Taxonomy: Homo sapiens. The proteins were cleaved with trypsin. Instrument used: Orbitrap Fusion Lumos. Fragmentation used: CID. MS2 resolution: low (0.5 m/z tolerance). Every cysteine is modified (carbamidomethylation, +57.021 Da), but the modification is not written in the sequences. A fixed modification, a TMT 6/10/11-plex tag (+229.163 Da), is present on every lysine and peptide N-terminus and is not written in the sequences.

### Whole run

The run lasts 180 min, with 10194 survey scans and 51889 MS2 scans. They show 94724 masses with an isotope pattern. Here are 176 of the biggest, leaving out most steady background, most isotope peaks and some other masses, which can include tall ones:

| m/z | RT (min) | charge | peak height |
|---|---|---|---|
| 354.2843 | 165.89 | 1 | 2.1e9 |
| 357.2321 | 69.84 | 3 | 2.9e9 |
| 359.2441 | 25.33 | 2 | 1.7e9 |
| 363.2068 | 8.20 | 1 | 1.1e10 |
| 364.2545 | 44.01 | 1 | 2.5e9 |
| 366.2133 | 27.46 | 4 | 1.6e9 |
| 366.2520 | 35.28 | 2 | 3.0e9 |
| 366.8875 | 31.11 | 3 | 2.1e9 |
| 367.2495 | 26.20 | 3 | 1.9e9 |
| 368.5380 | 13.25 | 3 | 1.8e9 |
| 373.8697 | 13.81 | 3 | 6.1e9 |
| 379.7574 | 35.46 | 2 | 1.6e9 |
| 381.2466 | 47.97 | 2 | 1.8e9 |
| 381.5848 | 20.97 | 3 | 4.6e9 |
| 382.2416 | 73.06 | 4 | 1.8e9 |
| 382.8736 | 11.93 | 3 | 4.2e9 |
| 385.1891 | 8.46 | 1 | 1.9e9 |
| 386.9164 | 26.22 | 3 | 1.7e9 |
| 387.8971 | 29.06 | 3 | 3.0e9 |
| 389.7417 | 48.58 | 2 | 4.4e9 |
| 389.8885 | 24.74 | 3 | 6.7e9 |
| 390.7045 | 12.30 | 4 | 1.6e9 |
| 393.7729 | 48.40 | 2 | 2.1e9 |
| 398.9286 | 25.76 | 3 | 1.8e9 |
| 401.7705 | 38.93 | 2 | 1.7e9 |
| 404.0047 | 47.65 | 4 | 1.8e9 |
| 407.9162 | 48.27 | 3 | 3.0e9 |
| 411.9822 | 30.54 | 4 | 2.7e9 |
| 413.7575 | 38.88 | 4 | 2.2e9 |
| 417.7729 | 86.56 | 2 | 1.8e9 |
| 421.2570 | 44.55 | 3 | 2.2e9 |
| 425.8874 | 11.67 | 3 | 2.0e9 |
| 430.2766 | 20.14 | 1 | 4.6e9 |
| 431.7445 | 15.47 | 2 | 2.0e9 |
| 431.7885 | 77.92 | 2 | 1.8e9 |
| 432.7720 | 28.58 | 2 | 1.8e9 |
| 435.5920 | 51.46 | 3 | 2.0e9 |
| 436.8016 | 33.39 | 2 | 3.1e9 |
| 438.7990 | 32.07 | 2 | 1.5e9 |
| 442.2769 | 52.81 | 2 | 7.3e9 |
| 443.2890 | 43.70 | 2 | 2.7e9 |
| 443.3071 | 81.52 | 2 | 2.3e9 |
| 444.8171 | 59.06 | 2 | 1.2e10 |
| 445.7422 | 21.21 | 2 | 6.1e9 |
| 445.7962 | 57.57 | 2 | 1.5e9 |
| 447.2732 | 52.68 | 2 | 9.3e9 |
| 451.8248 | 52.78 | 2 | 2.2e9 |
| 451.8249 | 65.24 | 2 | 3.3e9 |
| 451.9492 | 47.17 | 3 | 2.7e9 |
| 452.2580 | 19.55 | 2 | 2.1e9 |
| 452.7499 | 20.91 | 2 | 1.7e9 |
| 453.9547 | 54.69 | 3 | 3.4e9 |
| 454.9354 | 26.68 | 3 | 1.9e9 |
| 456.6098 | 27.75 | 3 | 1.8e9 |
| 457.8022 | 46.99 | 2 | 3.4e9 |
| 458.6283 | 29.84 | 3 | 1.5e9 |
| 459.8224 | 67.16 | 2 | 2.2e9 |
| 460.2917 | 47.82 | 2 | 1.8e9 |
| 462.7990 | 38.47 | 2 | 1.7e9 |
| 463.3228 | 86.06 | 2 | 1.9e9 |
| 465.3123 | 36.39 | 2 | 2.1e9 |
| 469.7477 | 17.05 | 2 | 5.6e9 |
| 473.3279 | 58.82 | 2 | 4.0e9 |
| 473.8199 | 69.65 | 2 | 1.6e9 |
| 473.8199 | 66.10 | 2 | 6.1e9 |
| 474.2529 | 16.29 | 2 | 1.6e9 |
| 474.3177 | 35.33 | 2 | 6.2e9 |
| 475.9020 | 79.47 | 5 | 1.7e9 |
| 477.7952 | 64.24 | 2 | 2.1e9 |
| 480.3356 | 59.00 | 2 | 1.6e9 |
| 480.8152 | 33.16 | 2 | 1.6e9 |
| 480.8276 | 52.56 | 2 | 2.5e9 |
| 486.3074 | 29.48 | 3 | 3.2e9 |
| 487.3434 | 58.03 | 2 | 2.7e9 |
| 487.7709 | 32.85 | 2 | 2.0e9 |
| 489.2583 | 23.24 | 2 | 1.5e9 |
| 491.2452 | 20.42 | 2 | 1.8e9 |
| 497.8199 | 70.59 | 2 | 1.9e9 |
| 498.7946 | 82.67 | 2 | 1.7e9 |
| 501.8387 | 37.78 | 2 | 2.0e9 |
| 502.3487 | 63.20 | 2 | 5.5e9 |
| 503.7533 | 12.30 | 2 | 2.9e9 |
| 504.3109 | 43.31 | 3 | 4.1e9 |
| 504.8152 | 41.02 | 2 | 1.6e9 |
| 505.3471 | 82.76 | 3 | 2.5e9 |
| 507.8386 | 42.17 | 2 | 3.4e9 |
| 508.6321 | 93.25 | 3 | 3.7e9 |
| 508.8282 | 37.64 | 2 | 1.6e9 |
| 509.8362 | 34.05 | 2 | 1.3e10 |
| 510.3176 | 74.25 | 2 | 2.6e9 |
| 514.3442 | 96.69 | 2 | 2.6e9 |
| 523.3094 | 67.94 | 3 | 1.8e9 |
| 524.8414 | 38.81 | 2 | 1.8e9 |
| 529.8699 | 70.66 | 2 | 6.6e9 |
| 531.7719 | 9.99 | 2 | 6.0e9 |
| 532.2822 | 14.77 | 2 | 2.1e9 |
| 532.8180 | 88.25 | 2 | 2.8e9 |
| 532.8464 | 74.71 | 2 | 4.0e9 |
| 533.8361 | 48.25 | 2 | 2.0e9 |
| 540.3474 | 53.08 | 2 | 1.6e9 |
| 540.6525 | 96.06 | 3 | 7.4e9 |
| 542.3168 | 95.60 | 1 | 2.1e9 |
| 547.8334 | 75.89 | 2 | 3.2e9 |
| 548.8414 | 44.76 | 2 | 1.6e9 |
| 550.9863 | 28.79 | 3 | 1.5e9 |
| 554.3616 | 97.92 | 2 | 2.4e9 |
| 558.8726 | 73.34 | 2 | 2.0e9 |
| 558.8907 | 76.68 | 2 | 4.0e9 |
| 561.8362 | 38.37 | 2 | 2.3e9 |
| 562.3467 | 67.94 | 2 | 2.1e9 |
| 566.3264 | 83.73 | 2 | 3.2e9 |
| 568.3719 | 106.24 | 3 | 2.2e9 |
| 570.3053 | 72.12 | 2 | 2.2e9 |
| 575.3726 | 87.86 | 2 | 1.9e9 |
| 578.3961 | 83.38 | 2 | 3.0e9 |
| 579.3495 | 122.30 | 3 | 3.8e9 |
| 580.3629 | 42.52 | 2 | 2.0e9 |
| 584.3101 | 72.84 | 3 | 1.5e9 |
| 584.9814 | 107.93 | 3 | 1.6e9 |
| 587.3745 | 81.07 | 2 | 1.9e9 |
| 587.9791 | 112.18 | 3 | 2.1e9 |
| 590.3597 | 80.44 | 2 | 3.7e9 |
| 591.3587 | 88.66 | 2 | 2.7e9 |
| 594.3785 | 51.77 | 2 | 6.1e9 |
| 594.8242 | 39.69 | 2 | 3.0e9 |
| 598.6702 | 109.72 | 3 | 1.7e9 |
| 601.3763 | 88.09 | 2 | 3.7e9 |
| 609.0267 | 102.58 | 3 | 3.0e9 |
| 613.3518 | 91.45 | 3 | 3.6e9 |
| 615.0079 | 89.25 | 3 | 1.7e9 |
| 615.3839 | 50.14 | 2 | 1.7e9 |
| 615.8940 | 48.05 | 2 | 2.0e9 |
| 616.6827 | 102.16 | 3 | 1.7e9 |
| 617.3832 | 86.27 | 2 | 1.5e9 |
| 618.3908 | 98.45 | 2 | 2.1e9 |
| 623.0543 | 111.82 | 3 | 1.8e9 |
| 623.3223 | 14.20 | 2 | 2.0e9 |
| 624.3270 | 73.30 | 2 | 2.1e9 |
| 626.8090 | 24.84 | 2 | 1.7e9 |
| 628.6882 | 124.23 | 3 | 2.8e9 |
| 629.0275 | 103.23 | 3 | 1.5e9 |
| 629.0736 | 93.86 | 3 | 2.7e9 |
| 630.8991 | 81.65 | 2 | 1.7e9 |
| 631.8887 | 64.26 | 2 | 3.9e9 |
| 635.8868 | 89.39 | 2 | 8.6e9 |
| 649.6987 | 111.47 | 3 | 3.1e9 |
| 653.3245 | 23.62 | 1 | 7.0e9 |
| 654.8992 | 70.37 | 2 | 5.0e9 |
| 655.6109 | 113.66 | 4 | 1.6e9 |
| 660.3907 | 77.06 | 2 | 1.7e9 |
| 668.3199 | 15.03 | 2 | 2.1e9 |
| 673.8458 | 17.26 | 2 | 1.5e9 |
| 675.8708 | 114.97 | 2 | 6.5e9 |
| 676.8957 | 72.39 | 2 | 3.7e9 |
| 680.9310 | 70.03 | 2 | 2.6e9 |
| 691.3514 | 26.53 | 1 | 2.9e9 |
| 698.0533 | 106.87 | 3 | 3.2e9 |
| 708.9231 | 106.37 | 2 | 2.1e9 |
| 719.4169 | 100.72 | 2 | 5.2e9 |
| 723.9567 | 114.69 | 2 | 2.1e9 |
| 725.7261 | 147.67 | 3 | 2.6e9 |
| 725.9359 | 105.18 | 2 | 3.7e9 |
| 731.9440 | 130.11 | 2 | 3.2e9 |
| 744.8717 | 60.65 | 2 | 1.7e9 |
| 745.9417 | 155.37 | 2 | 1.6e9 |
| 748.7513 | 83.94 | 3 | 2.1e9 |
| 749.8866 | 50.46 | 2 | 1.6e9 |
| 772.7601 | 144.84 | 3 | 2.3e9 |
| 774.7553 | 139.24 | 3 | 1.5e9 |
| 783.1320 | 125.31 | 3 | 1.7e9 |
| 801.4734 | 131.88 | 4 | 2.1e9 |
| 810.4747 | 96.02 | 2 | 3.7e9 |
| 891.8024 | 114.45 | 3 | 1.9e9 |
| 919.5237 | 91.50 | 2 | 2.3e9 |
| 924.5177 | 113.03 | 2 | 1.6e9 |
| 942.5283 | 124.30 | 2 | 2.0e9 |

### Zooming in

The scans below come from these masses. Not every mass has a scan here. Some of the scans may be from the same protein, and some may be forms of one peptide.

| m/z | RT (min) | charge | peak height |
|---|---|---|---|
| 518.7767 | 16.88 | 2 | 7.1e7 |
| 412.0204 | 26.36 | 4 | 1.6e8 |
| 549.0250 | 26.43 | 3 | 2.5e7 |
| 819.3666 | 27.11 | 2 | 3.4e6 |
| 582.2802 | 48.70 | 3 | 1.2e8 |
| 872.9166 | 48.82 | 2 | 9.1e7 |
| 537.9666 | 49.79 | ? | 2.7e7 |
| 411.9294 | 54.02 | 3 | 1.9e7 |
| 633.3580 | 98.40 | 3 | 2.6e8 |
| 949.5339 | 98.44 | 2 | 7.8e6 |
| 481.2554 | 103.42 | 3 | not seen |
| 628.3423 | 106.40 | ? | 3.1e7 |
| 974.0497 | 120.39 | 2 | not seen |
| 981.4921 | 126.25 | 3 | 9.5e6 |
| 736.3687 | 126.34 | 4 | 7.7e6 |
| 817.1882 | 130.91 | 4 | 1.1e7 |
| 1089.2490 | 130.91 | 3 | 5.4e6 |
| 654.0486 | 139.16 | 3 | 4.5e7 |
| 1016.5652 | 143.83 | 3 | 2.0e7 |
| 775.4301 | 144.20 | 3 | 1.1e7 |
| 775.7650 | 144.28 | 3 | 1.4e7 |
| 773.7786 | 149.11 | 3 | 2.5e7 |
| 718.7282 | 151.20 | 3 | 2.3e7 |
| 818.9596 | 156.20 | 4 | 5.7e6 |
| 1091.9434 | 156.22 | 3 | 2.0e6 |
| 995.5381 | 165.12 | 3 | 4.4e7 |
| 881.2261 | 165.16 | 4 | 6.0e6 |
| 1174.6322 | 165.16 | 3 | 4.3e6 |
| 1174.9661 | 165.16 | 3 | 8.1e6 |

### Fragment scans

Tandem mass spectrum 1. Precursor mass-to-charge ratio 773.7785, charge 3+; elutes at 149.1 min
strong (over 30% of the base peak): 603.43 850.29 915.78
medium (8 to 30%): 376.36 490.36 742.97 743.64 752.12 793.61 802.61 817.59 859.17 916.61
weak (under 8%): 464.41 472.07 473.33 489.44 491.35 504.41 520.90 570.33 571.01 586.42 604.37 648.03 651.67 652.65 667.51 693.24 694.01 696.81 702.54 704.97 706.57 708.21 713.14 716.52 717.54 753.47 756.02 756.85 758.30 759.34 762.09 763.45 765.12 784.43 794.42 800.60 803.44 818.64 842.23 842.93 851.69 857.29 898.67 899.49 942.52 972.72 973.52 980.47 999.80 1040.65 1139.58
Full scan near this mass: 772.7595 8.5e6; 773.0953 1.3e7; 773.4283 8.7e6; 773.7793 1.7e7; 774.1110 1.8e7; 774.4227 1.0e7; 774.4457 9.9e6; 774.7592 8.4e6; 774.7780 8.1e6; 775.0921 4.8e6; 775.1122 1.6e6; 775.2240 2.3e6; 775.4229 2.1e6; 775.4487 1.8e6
Call: N(+0.98)GADPELLVYTVTLINK (probable, 90%)
Ions assigned:
376.36,y1
490.36,y2
491.35,y2 isotope
520.90,b8++
586.42,y3-NH3
603.43,y3
604.37,y3 isotope
702.54,b11++
716.52,y4
717.54,y4 isotope
742.97,b12-H2O++
752.12,b12++
753.47,y11++
793.61,b13-H2O++
802.61,b13++
817.59,y5
818.64,y5 isotope
850.29,b14-H2O++
859.17,b14++
898.67,y6-H2O
915.78,b15++
916.61,y6
1040.65,b8
1139.58,b9

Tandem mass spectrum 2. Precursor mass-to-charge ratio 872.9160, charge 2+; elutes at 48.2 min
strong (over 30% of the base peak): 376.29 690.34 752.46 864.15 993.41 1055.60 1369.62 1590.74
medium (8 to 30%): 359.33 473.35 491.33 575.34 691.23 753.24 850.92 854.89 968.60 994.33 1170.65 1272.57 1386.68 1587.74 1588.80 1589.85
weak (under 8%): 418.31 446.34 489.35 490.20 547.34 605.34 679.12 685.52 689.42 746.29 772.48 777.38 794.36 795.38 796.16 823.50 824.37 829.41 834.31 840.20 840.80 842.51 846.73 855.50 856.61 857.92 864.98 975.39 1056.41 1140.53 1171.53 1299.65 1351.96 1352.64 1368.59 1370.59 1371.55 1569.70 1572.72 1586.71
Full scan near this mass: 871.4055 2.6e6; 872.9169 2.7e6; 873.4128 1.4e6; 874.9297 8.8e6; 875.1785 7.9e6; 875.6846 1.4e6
Call: ESEDSTDFNDK (secure, 99%)
Ions assigned:
359.33,b1 or y1-NH3
376.29,y1
418.31,a2
446.34,b2
473.35,y2-H2O
491.33,y2
547.34,a3
575.34,b3
605.34,y3
690.34,b4
691.23,b4 isotope
752.46,y4
777.38,b5
864.15,p-H2O++
968.60,y6
975.39,b7-H2O
993.41,b7
994.33,b7 isotope
1055.60,y7
1056.41,y7 isotope
1140.53,b8
1170.65,y8
1171.53,y8 isotope
1299.65,y9
1352.64,b10-NH3
1368.59,y10-H2O
1369.62,b10
1370.59,b10 isotope
1386.68,y10

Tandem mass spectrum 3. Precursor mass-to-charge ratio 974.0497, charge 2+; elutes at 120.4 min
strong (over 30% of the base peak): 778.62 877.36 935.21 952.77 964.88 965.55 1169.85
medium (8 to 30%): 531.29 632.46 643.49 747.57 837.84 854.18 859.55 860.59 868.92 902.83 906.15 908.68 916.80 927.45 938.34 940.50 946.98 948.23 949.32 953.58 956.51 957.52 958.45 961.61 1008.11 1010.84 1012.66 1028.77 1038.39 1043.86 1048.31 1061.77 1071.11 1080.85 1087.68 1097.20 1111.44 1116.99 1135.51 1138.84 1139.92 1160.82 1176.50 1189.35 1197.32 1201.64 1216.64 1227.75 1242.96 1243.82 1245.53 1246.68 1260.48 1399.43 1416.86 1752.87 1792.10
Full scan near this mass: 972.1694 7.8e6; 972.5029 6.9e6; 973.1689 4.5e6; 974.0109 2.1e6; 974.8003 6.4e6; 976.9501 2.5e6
Call: GMLSELNLEVQQK (probable, 90%)
Ions assigned:
531.29,b3
632.46,y3
747.57,b5
860.59,y5 or b6
965.55,p-H2O++
1087.68,y7 or b8
1216.64,b9
1416.86,y10

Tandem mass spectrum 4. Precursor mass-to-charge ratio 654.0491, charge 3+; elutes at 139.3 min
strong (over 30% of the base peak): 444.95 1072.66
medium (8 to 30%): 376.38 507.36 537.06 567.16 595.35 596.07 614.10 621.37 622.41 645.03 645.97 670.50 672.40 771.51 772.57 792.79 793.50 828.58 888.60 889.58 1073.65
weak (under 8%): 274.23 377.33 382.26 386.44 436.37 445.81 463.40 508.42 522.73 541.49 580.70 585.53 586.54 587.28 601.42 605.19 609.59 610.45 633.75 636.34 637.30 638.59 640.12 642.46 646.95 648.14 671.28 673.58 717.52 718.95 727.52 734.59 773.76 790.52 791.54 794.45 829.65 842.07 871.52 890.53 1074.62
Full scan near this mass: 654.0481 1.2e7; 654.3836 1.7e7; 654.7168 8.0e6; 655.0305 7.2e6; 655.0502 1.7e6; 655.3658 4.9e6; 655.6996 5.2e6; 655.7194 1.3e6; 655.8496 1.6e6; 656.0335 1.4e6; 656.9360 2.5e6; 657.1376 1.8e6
Call: ELSLVGPFPGLNMK (secure, 99%)
Ions assigned:
376.38,y1
377.33,y1 isotope
444.95,y6++
463.40,b7++
507.36,y2
508.42,y2 isotope
537.06,b8++
567.16,y8++
585.53,b9++
595.35,y9++
614.10,b10++
621.37,y3
622.41,y3 isotope
645.03,y10++
670.50,b11++
672.40,b4
673.58,b4 isotope
727.52,b12++
734.59,y4
771.51,b5
772.57,b5 isotope
792.79,b13++ or y13-H2O++
828.58,b6
829.65,b6 isotope
871.52,y6-NH3
888.60,y6
889.58,y6 isotope
1072.66,b8
1073.65,b8 isotope

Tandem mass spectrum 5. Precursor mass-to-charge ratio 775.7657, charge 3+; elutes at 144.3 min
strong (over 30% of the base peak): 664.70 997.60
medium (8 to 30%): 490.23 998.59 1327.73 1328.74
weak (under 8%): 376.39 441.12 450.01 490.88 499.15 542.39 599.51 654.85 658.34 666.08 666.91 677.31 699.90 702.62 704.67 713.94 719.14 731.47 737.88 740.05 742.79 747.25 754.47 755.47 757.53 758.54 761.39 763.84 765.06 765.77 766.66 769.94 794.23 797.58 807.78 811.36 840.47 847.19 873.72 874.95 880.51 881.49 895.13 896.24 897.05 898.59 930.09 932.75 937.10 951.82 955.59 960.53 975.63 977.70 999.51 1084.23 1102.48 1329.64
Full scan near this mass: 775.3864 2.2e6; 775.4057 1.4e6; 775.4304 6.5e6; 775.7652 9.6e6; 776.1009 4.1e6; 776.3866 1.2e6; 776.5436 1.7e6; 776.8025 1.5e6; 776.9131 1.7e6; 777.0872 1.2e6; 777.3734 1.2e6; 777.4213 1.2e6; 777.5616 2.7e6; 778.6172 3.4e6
Call: ALQGPDSVPPGVVDAIYGALR picked at isotope +1 (probable, 90%)
Ions assigned:
490.23,b8-H2O++
542.39,b3
599.51,b4
664.70,y13++
757.53,y15++
811.36,b6
873.72,b16++
880.51,b7-H2O
898.59,b7
997.60,b8
998.59,b8 isotope
1327.73,y13
1328.74,y13 isotope

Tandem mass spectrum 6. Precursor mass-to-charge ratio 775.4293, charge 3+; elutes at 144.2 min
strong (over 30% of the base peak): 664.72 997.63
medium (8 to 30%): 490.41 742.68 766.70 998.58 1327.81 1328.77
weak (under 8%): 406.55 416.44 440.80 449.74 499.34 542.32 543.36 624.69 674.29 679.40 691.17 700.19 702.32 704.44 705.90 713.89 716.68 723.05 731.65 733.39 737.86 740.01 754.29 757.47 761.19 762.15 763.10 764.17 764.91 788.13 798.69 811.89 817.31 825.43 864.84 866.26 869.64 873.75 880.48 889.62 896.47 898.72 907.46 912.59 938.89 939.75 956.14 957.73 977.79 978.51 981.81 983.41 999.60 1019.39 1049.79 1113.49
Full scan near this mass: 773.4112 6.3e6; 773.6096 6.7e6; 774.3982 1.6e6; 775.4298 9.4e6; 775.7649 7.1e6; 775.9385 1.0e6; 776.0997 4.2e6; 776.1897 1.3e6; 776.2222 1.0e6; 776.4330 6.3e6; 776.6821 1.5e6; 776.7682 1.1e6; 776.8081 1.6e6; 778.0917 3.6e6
Call: ALQGPDSVPPGVVDAIYGALR (probable, 90%)
Ions assigned:
416.44,y4
490.41,b8-H2O++
542.32,b3
664.72,y13++
713.89,y14++
757.47,y15++
880.48,b7-H2O
898.72,b7
956.14,y19++
977.79,y9
997.63,b8
998.58,b8 isotope
1327.81,y13

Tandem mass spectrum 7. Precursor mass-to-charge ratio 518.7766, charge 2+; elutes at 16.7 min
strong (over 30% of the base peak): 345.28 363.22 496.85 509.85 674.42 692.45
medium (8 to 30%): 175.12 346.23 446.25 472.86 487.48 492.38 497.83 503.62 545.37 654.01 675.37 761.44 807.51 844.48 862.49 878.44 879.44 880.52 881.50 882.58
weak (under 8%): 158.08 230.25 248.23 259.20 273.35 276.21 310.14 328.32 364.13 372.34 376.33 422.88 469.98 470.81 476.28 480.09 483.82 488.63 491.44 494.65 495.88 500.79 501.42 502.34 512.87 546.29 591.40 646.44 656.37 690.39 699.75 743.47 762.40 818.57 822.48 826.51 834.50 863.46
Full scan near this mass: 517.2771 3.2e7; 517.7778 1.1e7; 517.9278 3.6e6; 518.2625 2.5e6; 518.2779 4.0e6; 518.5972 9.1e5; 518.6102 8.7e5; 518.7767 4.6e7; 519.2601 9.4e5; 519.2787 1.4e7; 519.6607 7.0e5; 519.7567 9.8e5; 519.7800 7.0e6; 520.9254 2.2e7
Call: DTVESTR (secure, 99%)
Ions assigned:
158.08,y1-NH3
175.12,y1
259.20,y2-NH3
276.21,y2
345.28,b1
363.22,y3
364.13,y3 isotope
446.25,b2
492.38,y4
509.85,p-H2O++
545.37,b3
546.29,b3 isotope
591.40,y5
646.44,a4
656.37,b4-H2O
674.42,b4
692.45,y6
743.47,b5-H2O
761.44,b5
762.40,b5 isotope
834.50,a6
844.48,b6-H2O
862.49,b6
863.46,b6 isotope

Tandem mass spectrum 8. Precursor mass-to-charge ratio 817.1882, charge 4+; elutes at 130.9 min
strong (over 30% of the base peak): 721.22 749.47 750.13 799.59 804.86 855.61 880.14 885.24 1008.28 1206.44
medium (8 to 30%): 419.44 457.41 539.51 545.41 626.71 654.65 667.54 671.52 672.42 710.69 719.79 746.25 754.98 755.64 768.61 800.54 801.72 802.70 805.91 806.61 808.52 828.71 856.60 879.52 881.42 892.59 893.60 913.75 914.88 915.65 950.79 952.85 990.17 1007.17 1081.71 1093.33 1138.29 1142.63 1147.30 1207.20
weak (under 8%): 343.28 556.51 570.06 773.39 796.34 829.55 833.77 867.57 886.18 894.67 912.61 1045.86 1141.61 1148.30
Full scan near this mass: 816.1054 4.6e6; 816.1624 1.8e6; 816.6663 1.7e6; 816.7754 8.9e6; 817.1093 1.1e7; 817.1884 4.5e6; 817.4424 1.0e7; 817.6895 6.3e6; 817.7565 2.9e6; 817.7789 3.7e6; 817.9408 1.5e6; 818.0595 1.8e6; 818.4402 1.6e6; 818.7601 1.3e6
Call: LPVQTSPEGLDAAFIGVPLDTGTSNRPGAR (secure, 99%)
Ions assigned:
343.28,b1
539.51,b3
556.51,y5
570.06,b9++
667.54,b4
671.52,y13++
721.22,y14++
749.47,y15++
768.61,b5
804.86,y24+++
833.77,y25+++
855.61,b6
856.60,b6 isotope
879.52,y17++
885.24,b15++
913.75,b16++
950.79,y19++
1008.28,y20++
1081.71,b8
1093.33,y22++
1206.44,y24++

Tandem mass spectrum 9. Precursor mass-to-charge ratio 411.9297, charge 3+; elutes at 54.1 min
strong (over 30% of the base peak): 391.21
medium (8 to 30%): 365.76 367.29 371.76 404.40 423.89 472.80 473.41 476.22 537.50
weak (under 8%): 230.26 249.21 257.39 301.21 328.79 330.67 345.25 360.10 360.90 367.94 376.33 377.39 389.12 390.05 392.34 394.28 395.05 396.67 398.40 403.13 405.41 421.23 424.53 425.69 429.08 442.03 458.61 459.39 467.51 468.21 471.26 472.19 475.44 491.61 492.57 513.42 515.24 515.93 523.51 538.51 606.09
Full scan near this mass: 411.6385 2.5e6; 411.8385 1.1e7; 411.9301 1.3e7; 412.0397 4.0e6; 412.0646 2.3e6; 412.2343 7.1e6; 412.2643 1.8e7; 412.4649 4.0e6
Call: no confident match

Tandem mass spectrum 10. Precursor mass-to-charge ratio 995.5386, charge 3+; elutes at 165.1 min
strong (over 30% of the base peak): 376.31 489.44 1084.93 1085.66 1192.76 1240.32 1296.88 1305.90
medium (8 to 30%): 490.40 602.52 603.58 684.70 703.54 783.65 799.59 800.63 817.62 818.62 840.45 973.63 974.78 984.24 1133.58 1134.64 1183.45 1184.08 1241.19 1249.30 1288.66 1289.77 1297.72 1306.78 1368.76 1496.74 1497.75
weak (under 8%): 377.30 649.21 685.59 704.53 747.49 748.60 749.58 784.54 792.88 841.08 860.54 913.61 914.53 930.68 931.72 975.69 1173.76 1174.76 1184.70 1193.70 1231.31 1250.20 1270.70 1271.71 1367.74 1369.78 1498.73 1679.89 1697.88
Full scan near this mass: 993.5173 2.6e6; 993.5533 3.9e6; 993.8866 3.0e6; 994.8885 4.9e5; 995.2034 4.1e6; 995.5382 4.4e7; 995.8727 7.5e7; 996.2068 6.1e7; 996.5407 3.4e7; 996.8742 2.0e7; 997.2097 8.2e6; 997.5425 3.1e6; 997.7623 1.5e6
Call: QLFELLCYAESIDDQLNTLLK (secure, 99%)
Ions assigned:
376.31,y1
377.30,y1 isotope
489.44,y2
490.40,y2 isotope
602.52,y3
684.70,b9++
703.54,y4
704.53,y4 isotope
747.49,b4
783.65,b11-H2O++
799.59,y5-H2O
800.63,y12-H2O++ or y5-NH3
817.62,y5
818.62,y5 isotope
860.54,b5
913.61,y6-NH3
914.53,y6-NH3 isotope
930.68,y6
931.72,y6 isotope
973.63,b6
1084.93,b16++
1133.58,b7
1134.64,b7 isotope
1173.76,y8
1184.08,y18++
1270.70,y9-H2O
1271.71,y9-NH3
1288.66,y9
1289.77,y9 isotope
1296.88,b8
1297.72,b8 isotope
1367.74,b9
1496.74,b10
1679.89,b12-NH3

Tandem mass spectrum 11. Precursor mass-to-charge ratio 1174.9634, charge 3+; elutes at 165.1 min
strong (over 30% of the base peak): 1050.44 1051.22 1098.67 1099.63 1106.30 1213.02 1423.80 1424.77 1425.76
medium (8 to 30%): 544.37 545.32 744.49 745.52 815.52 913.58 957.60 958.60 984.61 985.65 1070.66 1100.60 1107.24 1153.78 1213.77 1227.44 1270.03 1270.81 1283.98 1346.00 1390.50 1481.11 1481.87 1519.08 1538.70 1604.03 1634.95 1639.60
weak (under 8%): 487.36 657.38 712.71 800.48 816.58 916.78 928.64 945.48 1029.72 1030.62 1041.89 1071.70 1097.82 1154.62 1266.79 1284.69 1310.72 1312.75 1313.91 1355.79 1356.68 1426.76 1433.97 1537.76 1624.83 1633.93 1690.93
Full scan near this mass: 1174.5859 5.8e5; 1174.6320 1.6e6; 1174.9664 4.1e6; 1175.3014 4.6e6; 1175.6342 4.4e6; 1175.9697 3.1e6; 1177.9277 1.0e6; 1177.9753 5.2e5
Call: IEEAQLANPDIPLGPAEN(+0.98)FLMTLASIGGLAAR (favoured, 75%)
Ions assigned:
487.36,y5
544.37,y6
545.32,y6 isotope
657.38,y7
744.49,y8
745.52,y8 isotope
800.48,b5
815.52,y9
816.58,y9 isotope
913.58,b6
928.64,y10
945.48,y19++
984.61,b7
985.65,b7 isotope
1029.72,y11
1050.44,y21++
1070.66,a8
1098.67,b8
1099.63,b8 isotope
1213.02,y24++
1270.03,y25++
1310.72,b10
1346.00,b23-H2O++
1390.50,b24++
1423.80,b11
1424.77,b25-H2O++
1433.97,b25++
1519.08,b27++
1604.03,b29++
1633.93,b13
1639.60,b30++
1690.93,b14

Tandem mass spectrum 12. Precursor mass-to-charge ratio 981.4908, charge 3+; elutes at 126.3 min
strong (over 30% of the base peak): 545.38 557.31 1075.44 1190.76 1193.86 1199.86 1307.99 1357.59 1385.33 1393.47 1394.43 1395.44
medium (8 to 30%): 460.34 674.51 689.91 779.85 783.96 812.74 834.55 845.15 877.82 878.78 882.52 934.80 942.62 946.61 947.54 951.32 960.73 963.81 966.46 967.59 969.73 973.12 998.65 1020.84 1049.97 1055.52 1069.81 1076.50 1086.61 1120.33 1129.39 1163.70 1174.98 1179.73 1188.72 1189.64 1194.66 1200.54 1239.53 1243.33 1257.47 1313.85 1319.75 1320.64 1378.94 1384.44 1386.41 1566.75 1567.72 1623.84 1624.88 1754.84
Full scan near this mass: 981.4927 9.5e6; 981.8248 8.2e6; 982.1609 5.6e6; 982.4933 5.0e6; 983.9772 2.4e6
Call: VTDECIQIMGGMGFMKEPGVER (secure, 99%)
Ions assigned:
460.34,y4
545.38,b3
557.31,y5
674.51,b4
689.91,y10++
783.96,y12++
812.74,y13++
834.55,b5
877.82,y14++
934.80,y15++
998.65,y16++
1055.52,y17++
1075.44,b7
1076.50,b7 isotope
1120.33,b16-H2O++
1129.39,b16++
1188.72,b8
1189.64,b8 isotope
1190.76,y19-H2O++
1193.86,b17++
1199.86,y19++
1257.47,y20++
1307.99,y21++
1319.75,b9
1320.64,b9 isotope
1378.94,y10
1566.75,y12
1623.84,y13
1624.88,y13 isotope
1754.84,y14

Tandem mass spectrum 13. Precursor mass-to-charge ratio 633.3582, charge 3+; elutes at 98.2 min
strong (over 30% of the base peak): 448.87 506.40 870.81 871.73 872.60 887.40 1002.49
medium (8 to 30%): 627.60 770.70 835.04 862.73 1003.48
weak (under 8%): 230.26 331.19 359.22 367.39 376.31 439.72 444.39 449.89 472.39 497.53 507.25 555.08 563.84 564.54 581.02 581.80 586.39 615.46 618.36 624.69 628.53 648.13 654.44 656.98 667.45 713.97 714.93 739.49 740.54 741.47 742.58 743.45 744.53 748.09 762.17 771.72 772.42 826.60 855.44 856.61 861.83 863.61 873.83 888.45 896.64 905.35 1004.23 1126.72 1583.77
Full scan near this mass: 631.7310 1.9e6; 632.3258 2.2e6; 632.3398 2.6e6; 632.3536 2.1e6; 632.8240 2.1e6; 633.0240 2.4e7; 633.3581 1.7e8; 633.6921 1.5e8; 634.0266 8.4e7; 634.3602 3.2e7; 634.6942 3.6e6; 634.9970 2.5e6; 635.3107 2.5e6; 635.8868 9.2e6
Call: ELNWDDYKK (secure, 99%)
Ions assigned:
376.31,y1
448.87,y3++
472.39,b2
506.40,y4++
555.08,y5-H2O++
563.84,y5++
586.39,b3
627.60,p-H2O+++
656.98,y6++
713.97,y7++
770.70,y8++
772.42,b4
887.40,b5
888.45,b5 isotope
896.64,y3
1002.49,b6
1003.48,b6 isotope
1126.72,y5

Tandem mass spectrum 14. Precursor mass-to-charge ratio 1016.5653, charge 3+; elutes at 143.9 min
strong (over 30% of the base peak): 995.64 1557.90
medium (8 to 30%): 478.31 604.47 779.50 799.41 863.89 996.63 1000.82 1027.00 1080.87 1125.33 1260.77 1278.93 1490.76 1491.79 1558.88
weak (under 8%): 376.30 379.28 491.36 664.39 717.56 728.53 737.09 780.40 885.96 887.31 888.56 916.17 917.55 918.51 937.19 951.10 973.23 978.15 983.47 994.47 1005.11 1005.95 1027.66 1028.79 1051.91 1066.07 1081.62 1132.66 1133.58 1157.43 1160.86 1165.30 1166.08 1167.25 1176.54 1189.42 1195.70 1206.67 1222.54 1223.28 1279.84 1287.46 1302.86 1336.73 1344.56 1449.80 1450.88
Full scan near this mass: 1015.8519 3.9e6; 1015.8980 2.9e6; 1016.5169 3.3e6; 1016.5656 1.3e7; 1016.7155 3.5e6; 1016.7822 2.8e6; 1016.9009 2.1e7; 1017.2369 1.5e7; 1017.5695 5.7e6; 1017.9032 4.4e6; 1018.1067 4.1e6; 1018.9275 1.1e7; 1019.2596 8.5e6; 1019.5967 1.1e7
Call: EQLQAPVPPDSVPSLQNMGLLLDK (secure, 99%)
Ions assigned:
376.30,y1
491.36,y2
604.47,y3
717.56,y4
728.53,b4
779.50,y12++
799.41,b5
863.89,y14-H2O++ or y14-NH3++
995.64,b7
996.63,b7 isotope
1027.00,y17++
1080.87,b18++
1125.33,y19++
1132.66,y8
1133.58,y8 isotope
1160.86,y20++
1260.77,y9
1278.93,b22++
1490.76,b12
1491.79,b12 isotope
1557.90,y12
1558.88,y12 isotope

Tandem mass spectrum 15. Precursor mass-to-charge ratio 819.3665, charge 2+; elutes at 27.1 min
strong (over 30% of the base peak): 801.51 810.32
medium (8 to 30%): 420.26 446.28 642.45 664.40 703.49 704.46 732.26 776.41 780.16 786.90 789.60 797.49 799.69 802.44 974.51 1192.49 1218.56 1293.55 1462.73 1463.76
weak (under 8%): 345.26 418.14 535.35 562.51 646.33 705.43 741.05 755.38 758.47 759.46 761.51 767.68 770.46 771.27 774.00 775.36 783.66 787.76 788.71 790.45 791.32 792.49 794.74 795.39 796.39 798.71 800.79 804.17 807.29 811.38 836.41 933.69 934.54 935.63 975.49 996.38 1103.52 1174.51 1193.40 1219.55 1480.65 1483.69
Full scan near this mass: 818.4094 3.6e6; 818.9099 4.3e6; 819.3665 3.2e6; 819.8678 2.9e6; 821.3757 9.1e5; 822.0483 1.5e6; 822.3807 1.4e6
Call: DTPVCGDEDSSAR (secure, 99%)
Ions assigned:
345.26,b1
420.26,y4
446.28,b2
535.35,y5
642.45,b4
646.33,y6-H2O
664.40,y6
802.44,b5
810.32,p-H2O++
836.41,y8
974.51,b7
975.49,b7 isotope
996.38,y9
1103.52,b8
1174.51,y11-H2O
1192.49,y11
1193.40,y11 isotope
1218.56,b9
1219.55,b9 isotope
1293.55,y12
1463.76,b12

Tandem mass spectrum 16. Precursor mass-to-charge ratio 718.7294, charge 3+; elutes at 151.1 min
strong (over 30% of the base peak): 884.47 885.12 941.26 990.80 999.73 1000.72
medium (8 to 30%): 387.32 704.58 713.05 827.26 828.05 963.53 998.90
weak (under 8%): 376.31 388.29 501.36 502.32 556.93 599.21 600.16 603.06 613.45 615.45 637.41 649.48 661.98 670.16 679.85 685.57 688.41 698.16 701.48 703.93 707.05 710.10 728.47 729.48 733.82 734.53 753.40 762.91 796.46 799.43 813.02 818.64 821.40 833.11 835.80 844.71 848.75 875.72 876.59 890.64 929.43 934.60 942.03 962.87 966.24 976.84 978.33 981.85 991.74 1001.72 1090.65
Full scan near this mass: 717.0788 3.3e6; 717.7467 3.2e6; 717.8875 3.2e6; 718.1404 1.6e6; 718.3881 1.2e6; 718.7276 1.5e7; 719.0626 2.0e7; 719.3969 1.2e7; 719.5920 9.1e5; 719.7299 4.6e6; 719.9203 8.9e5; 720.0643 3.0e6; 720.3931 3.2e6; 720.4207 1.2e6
Call: no peptide assigned

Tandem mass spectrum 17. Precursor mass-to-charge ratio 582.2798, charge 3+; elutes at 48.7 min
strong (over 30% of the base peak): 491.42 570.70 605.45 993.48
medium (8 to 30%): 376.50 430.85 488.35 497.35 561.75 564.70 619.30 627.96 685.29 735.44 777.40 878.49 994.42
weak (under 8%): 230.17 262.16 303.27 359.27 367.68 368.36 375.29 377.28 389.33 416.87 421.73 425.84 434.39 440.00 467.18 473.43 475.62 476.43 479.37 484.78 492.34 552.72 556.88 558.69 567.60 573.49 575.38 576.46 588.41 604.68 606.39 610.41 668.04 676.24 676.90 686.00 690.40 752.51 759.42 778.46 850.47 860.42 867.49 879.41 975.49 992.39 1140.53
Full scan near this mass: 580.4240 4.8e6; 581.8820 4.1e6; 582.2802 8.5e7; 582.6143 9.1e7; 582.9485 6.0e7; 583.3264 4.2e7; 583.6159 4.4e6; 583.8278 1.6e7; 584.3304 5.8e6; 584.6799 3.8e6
Same neutral mass as scan 2, at another charge. Recurring here: that scan's b4, b5, b7, b8, y1, y2, y3 and y4.
Call: ESEDSTDFNDK (secure, 99%)
Ions assigned:
303.27,y3++
359.27,b1
376.50,y1
389.33,b5++
430.85,b6-H2O++
434.39,y5++
440.00,b6++
484.78,y6++
488.35,b7-H2O++
491.42,y2
492.34,y2 isotope
497.35,b7++
561.75,b8-H2O++
570.70,b8++
575.38,b3
588.41,y3-NH3
605.45,y3
606.39,y3 isotope
627.96,b9++
690.40,b4
735.44,y4-NH3
752.51,y4
777.40,b5
778.46,b5 isotope
867.49,y5
878.49,b6
879.41,b6 isotope
975.49,b7-H2O
993.48,b7
994.42,b7 isotope
1140.53,b8

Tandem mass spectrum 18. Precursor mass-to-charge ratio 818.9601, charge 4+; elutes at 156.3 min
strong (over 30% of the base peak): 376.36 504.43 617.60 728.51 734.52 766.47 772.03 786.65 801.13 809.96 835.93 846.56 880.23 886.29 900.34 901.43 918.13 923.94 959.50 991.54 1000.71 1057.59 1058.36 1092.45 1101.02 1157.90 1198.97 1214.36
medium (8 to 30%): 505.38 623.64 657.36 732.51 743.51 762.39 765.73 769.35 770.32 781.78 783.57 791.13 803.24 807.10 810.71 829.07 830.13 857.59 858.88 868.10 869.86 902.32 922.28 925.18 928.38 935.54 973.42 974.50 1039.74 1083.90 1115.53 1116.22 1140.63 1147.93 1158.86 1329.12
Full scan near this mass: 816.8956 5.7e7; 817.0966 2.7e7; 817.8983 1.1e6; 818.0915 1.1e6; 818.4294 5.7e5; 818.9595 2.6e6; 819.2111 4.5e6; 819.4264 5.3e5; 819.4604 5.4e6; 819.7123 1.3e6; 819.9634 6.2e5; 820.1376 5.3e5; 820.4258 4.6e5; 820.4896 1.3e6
Call: QEIENLKEEVESLNSLINDLQK (secure, 99%)
Ions assigned:
376.36,y1
504.43,y2
505.38,y2 isotope
617.60,y3
732.51,y4
786.65,b9++
846.56,y5
959.50,y6
1000.71,b13++
1057.59,b14++
1101.02,b15++
1157.90,b16++
1214.36,b17++
1329.12,b19++

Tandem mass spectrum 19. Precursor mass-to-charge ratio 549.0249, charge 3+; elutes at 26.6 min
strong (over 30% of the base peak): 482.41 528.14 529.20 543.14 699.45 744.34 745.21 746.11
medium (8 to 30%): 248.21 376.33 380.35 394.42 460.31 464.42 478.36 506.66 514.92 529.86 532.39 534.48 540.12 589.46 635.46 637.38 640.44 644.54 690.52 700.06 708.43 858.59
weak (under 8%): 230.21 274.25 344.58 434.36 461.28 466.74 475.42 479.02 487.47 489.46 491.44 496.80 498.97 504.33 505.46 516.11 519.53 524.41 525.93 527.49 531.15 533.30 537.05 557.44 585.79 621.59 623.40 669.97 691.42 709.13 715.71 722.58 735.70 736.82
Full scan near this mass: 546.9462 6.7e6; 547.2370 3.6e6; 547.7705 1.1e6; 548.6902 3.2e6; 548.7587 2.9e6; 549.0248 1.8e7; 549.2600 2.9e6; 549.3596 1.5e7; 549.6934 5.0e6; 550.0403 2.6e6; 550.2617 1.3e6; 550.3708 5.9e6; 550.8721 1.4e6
Call: KLSAPVSQK (secure, 98%)
Ions assigned:
376.33,y1
394.42,y5++ or b3++
464.42,y7-H2O++
478.36,b5++
504.33,y2
528.14,b6++
529.86,y8++
543.14,p-H2O+++
635.46,b8++
690.52,y4
691.42,y4 isotope
858.59,y6 or b4

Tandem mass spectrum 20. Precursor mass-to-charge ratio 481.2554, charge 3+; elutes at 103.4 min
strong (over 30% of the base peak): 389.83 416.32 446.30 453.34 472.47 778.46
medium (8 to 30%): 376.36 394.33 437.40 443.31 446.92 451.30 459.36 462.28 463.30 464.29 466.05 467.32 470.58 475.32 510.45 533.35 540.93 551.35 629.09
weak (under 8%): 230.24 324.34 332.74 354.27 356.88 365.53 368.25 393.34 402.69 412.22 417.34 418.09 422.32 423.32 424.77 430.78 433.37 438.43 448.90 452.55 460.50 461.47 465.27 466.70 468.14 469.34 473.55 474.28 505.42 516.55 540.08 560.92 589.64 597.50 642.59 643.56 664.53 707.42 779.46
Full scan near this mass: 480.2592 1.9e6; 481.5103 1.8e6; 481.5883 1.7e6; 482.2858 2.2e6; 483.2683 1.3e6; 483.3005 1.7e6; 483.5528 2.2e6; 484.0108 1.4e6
Call: FGMAAALAGTM(+15.99)R (probable, 90%)
Ions assigned:
332.74,y6++
368.25,y7++
389.83,b6++
416.32,b2-H2O
417.34,b2-H2O isotope
423.32,y3
437.40,b7-H2O++
446.30,b7++
462.28,y4-H2O
475.32,p-H2O+++
510.45,b9++
533.35,y11++
551.35,y5
707.42,b5
778.46,b6
779.46,b6 isotope

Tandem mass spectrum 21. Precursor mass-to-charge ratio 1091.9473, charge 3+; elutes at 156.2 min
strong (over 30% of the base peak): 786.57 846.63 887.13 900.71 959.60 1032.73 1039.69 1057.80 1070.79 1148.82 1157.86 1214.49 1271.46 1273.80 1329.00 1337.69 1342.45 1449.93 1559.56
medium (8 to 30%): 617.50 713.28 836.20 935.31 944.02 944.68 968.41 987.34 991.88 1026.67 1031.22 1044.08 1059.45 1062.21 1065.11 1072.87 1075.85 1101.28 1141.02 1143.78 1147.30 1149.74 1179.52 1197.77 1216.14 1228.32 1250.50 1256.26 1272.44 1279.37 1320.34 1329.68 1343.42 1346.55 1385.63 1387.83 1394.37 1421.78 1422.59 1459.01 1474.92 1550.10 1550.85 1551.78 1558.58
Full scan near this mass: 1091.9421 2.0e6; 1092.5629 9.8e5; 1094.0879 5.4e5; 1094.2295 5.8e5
Call: QEIENLKEEVESLNSLINDLQK picked at isotope +1 (favoured, 75%); QEIENLKEEVESLN(+0.98)SLINDLQK (outside chance, 15%)
Ions assigned for the first candidate:
617.50,y3
786.57,b9++
836.20,b10++
846.63,y5
900.71,b11++
944.02,b12++
959.60,y6
1057.80,b14++
1072.87,y7
1101.28,b15++
1148.82,b16-H2O++
1157.86,b16++
1214.49,b17++
1216.14,y17++
1271.46,b18++
1273.80,y9
1329.00,b19++
1337.69,y19++

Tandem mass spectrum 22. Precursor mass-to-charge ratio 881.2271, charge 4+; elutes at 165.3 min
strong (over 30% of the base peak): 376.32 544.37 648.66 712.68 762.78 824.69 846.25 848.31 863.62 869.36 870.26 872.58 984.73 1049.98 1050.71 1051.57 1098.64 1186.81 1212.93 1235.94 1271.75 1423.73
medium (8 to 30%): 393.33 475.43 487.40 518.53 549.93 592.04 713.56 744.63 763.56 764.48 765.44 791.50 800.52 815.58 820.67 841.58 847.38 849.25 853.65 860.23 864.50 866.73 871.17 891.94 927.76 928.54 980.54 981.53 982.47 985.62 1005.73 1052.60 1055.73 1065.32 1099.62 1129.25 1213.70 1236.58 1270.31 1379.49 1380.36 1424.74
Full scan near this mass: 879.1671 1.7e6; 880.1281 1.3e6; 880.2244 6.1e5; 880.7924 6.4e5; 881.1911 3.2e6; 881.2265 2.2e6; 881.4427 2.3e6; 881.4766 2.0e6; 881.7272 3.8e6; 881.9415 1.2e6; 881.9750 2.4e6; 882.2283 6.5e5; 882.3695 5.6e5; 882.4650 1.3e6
Call: IEEAQLANPDIPLGPAENFLMTLASIGGLAAR (probable, 90%)
Ions assigned:
487.40,y5
544.37,y6
744.63,y8
800.52,b5
815.58,y9
984.73,b7
985.62,b7 isotope
1049.98,y21++
1098.64,b8
1099.62,b8 isotope
1212.93,y24++
1423.73,b11
1424.74,b11 isotope

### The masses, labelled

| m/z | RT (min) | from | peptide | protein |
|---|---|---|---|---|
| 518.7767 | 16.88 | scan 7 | DTVESTR | FNDC3A |
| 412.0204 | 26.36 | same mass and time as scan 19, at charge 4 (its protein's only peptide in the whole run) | KLSAPVSQK | MDFIC (rests on one peptide) |
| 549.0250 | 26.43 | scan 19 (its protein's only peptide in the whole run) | KLSAPVSQK | MDFIC (rests on one peptide) |
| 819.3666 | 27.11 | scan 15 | DTPVCGDEDSSAR | KIFC3 |
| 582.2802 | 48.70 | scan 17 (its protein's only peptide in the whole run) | ESEDSTDFNDK | MRPS2 (rests on one peptide) |
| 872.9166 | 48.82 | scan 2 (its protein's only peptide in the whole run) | ESEDSTDFNDK | MRPS2 (rests on one peptide) |
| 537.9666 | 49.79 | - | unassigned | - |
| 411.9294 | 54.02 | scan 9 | unassigned | - |
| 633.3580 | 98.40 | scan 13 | ELNWDDYKK | GPD2 |
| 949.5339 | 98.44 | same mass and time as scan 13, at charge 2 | ELNWDDYKK | GPD2 |
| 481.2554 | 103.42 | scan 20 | FGMAAALAGTM(+15.99)R | ACADVL |
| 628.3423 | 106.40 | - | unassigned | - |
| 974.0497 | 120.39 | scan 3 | GMLSELNLEVQQK | KIFC3 |
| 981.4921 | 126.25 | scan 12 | VTDECIQIMGGMGFMKEPGVER | ACADVL |
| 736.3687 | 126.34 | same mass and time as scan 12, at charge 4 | VTDECIQIMGGMGFMKEPGVER | ACADVL |
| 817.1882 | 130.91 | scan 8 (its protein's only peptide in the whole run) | LPVQTSPEGLDAAFIGVPLDTGTSNRPGAR | AGMAT (rests on one peptide) |
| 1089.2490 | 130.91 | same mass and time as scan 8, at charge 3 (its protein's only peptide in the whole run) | LPVQTSPEGLDAAFIGVPLDTGTSNRPGAR | AGMAT (rests on one peptide) |
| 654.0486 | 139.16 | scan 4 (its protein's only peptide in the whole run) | ELSLVGPFPGLNMK | CPVL (rests on one peptide) |
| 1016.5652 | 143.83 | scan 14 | EQLQAPVPPDSVPSLQNMGLLLDK | PBXIP1 |
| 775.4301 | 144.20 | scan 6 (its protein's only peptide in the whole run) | ALQGPDSVPPGVVDAIYGALR | ZFYVE26 (rests on one peptide) |
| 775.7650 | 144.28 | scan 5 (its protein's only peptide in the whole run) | ALQGPDSVPPGVVDAIYGALR picked at isotope +1 | ZFYVE26 (rests on one peptide) |
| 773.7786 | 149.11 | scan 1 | N(+0.98)GADPELLVYTVTLINK | FHOD1 |
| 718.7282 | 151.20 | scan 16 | unassigned | - |
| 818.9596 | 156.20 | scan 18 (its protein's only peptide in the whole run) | QEIENLKEEVESLNSLINDLQK | CCDC186 (rests on one peptide) |
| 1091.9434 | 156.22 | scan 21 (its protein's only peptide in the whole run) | QEIENLKEEVESLNSLINDLQK picked at isotope +1 (uncertain) | CCDC186 (rests on one peptide) |
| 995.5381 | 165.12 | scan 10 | QLFELLCYAESIDDQLNTLLK | MTPAP |
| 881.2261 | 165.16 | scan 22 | IEEAQLANPDIPLGPAENFLMTLASIGGLAAR | FHOD1 |
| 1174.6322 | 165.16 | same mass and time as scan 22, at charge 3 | IEEAQLANPDIPLGPAENFLMTLASIGGLAAR | FHOD1 |
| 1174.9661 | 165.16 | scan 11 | IEEAQLANPDIPLGPAEN(+0.98)FLMTLASIGGLAAR (uncertain) | FHOD1, if the peptide is right |

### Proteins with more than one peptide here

- Scans 1 and 22: 2 peptides of FH1/FH2 domain-containing protein 1 (FHOD1, Q9Y613). These scans cover residues 267-283 and 749-780 of its 1164 residues. Scan 11 may belong here too.
- Scans 3 and 15: 2 peptides of Kinesin-like protein KIFC3 (KIFC3, Q9BVG8). These scans cover residues 62-74 and 196-208 of its 833 residues.
- Scans 12 and 20: 2 peptides of Very long-chain specific acyl-CoA dehydrogenase, mitochondrial (ACADVL, P49748). These scans cover residues 342-353 and 429-450 of its 655 residues.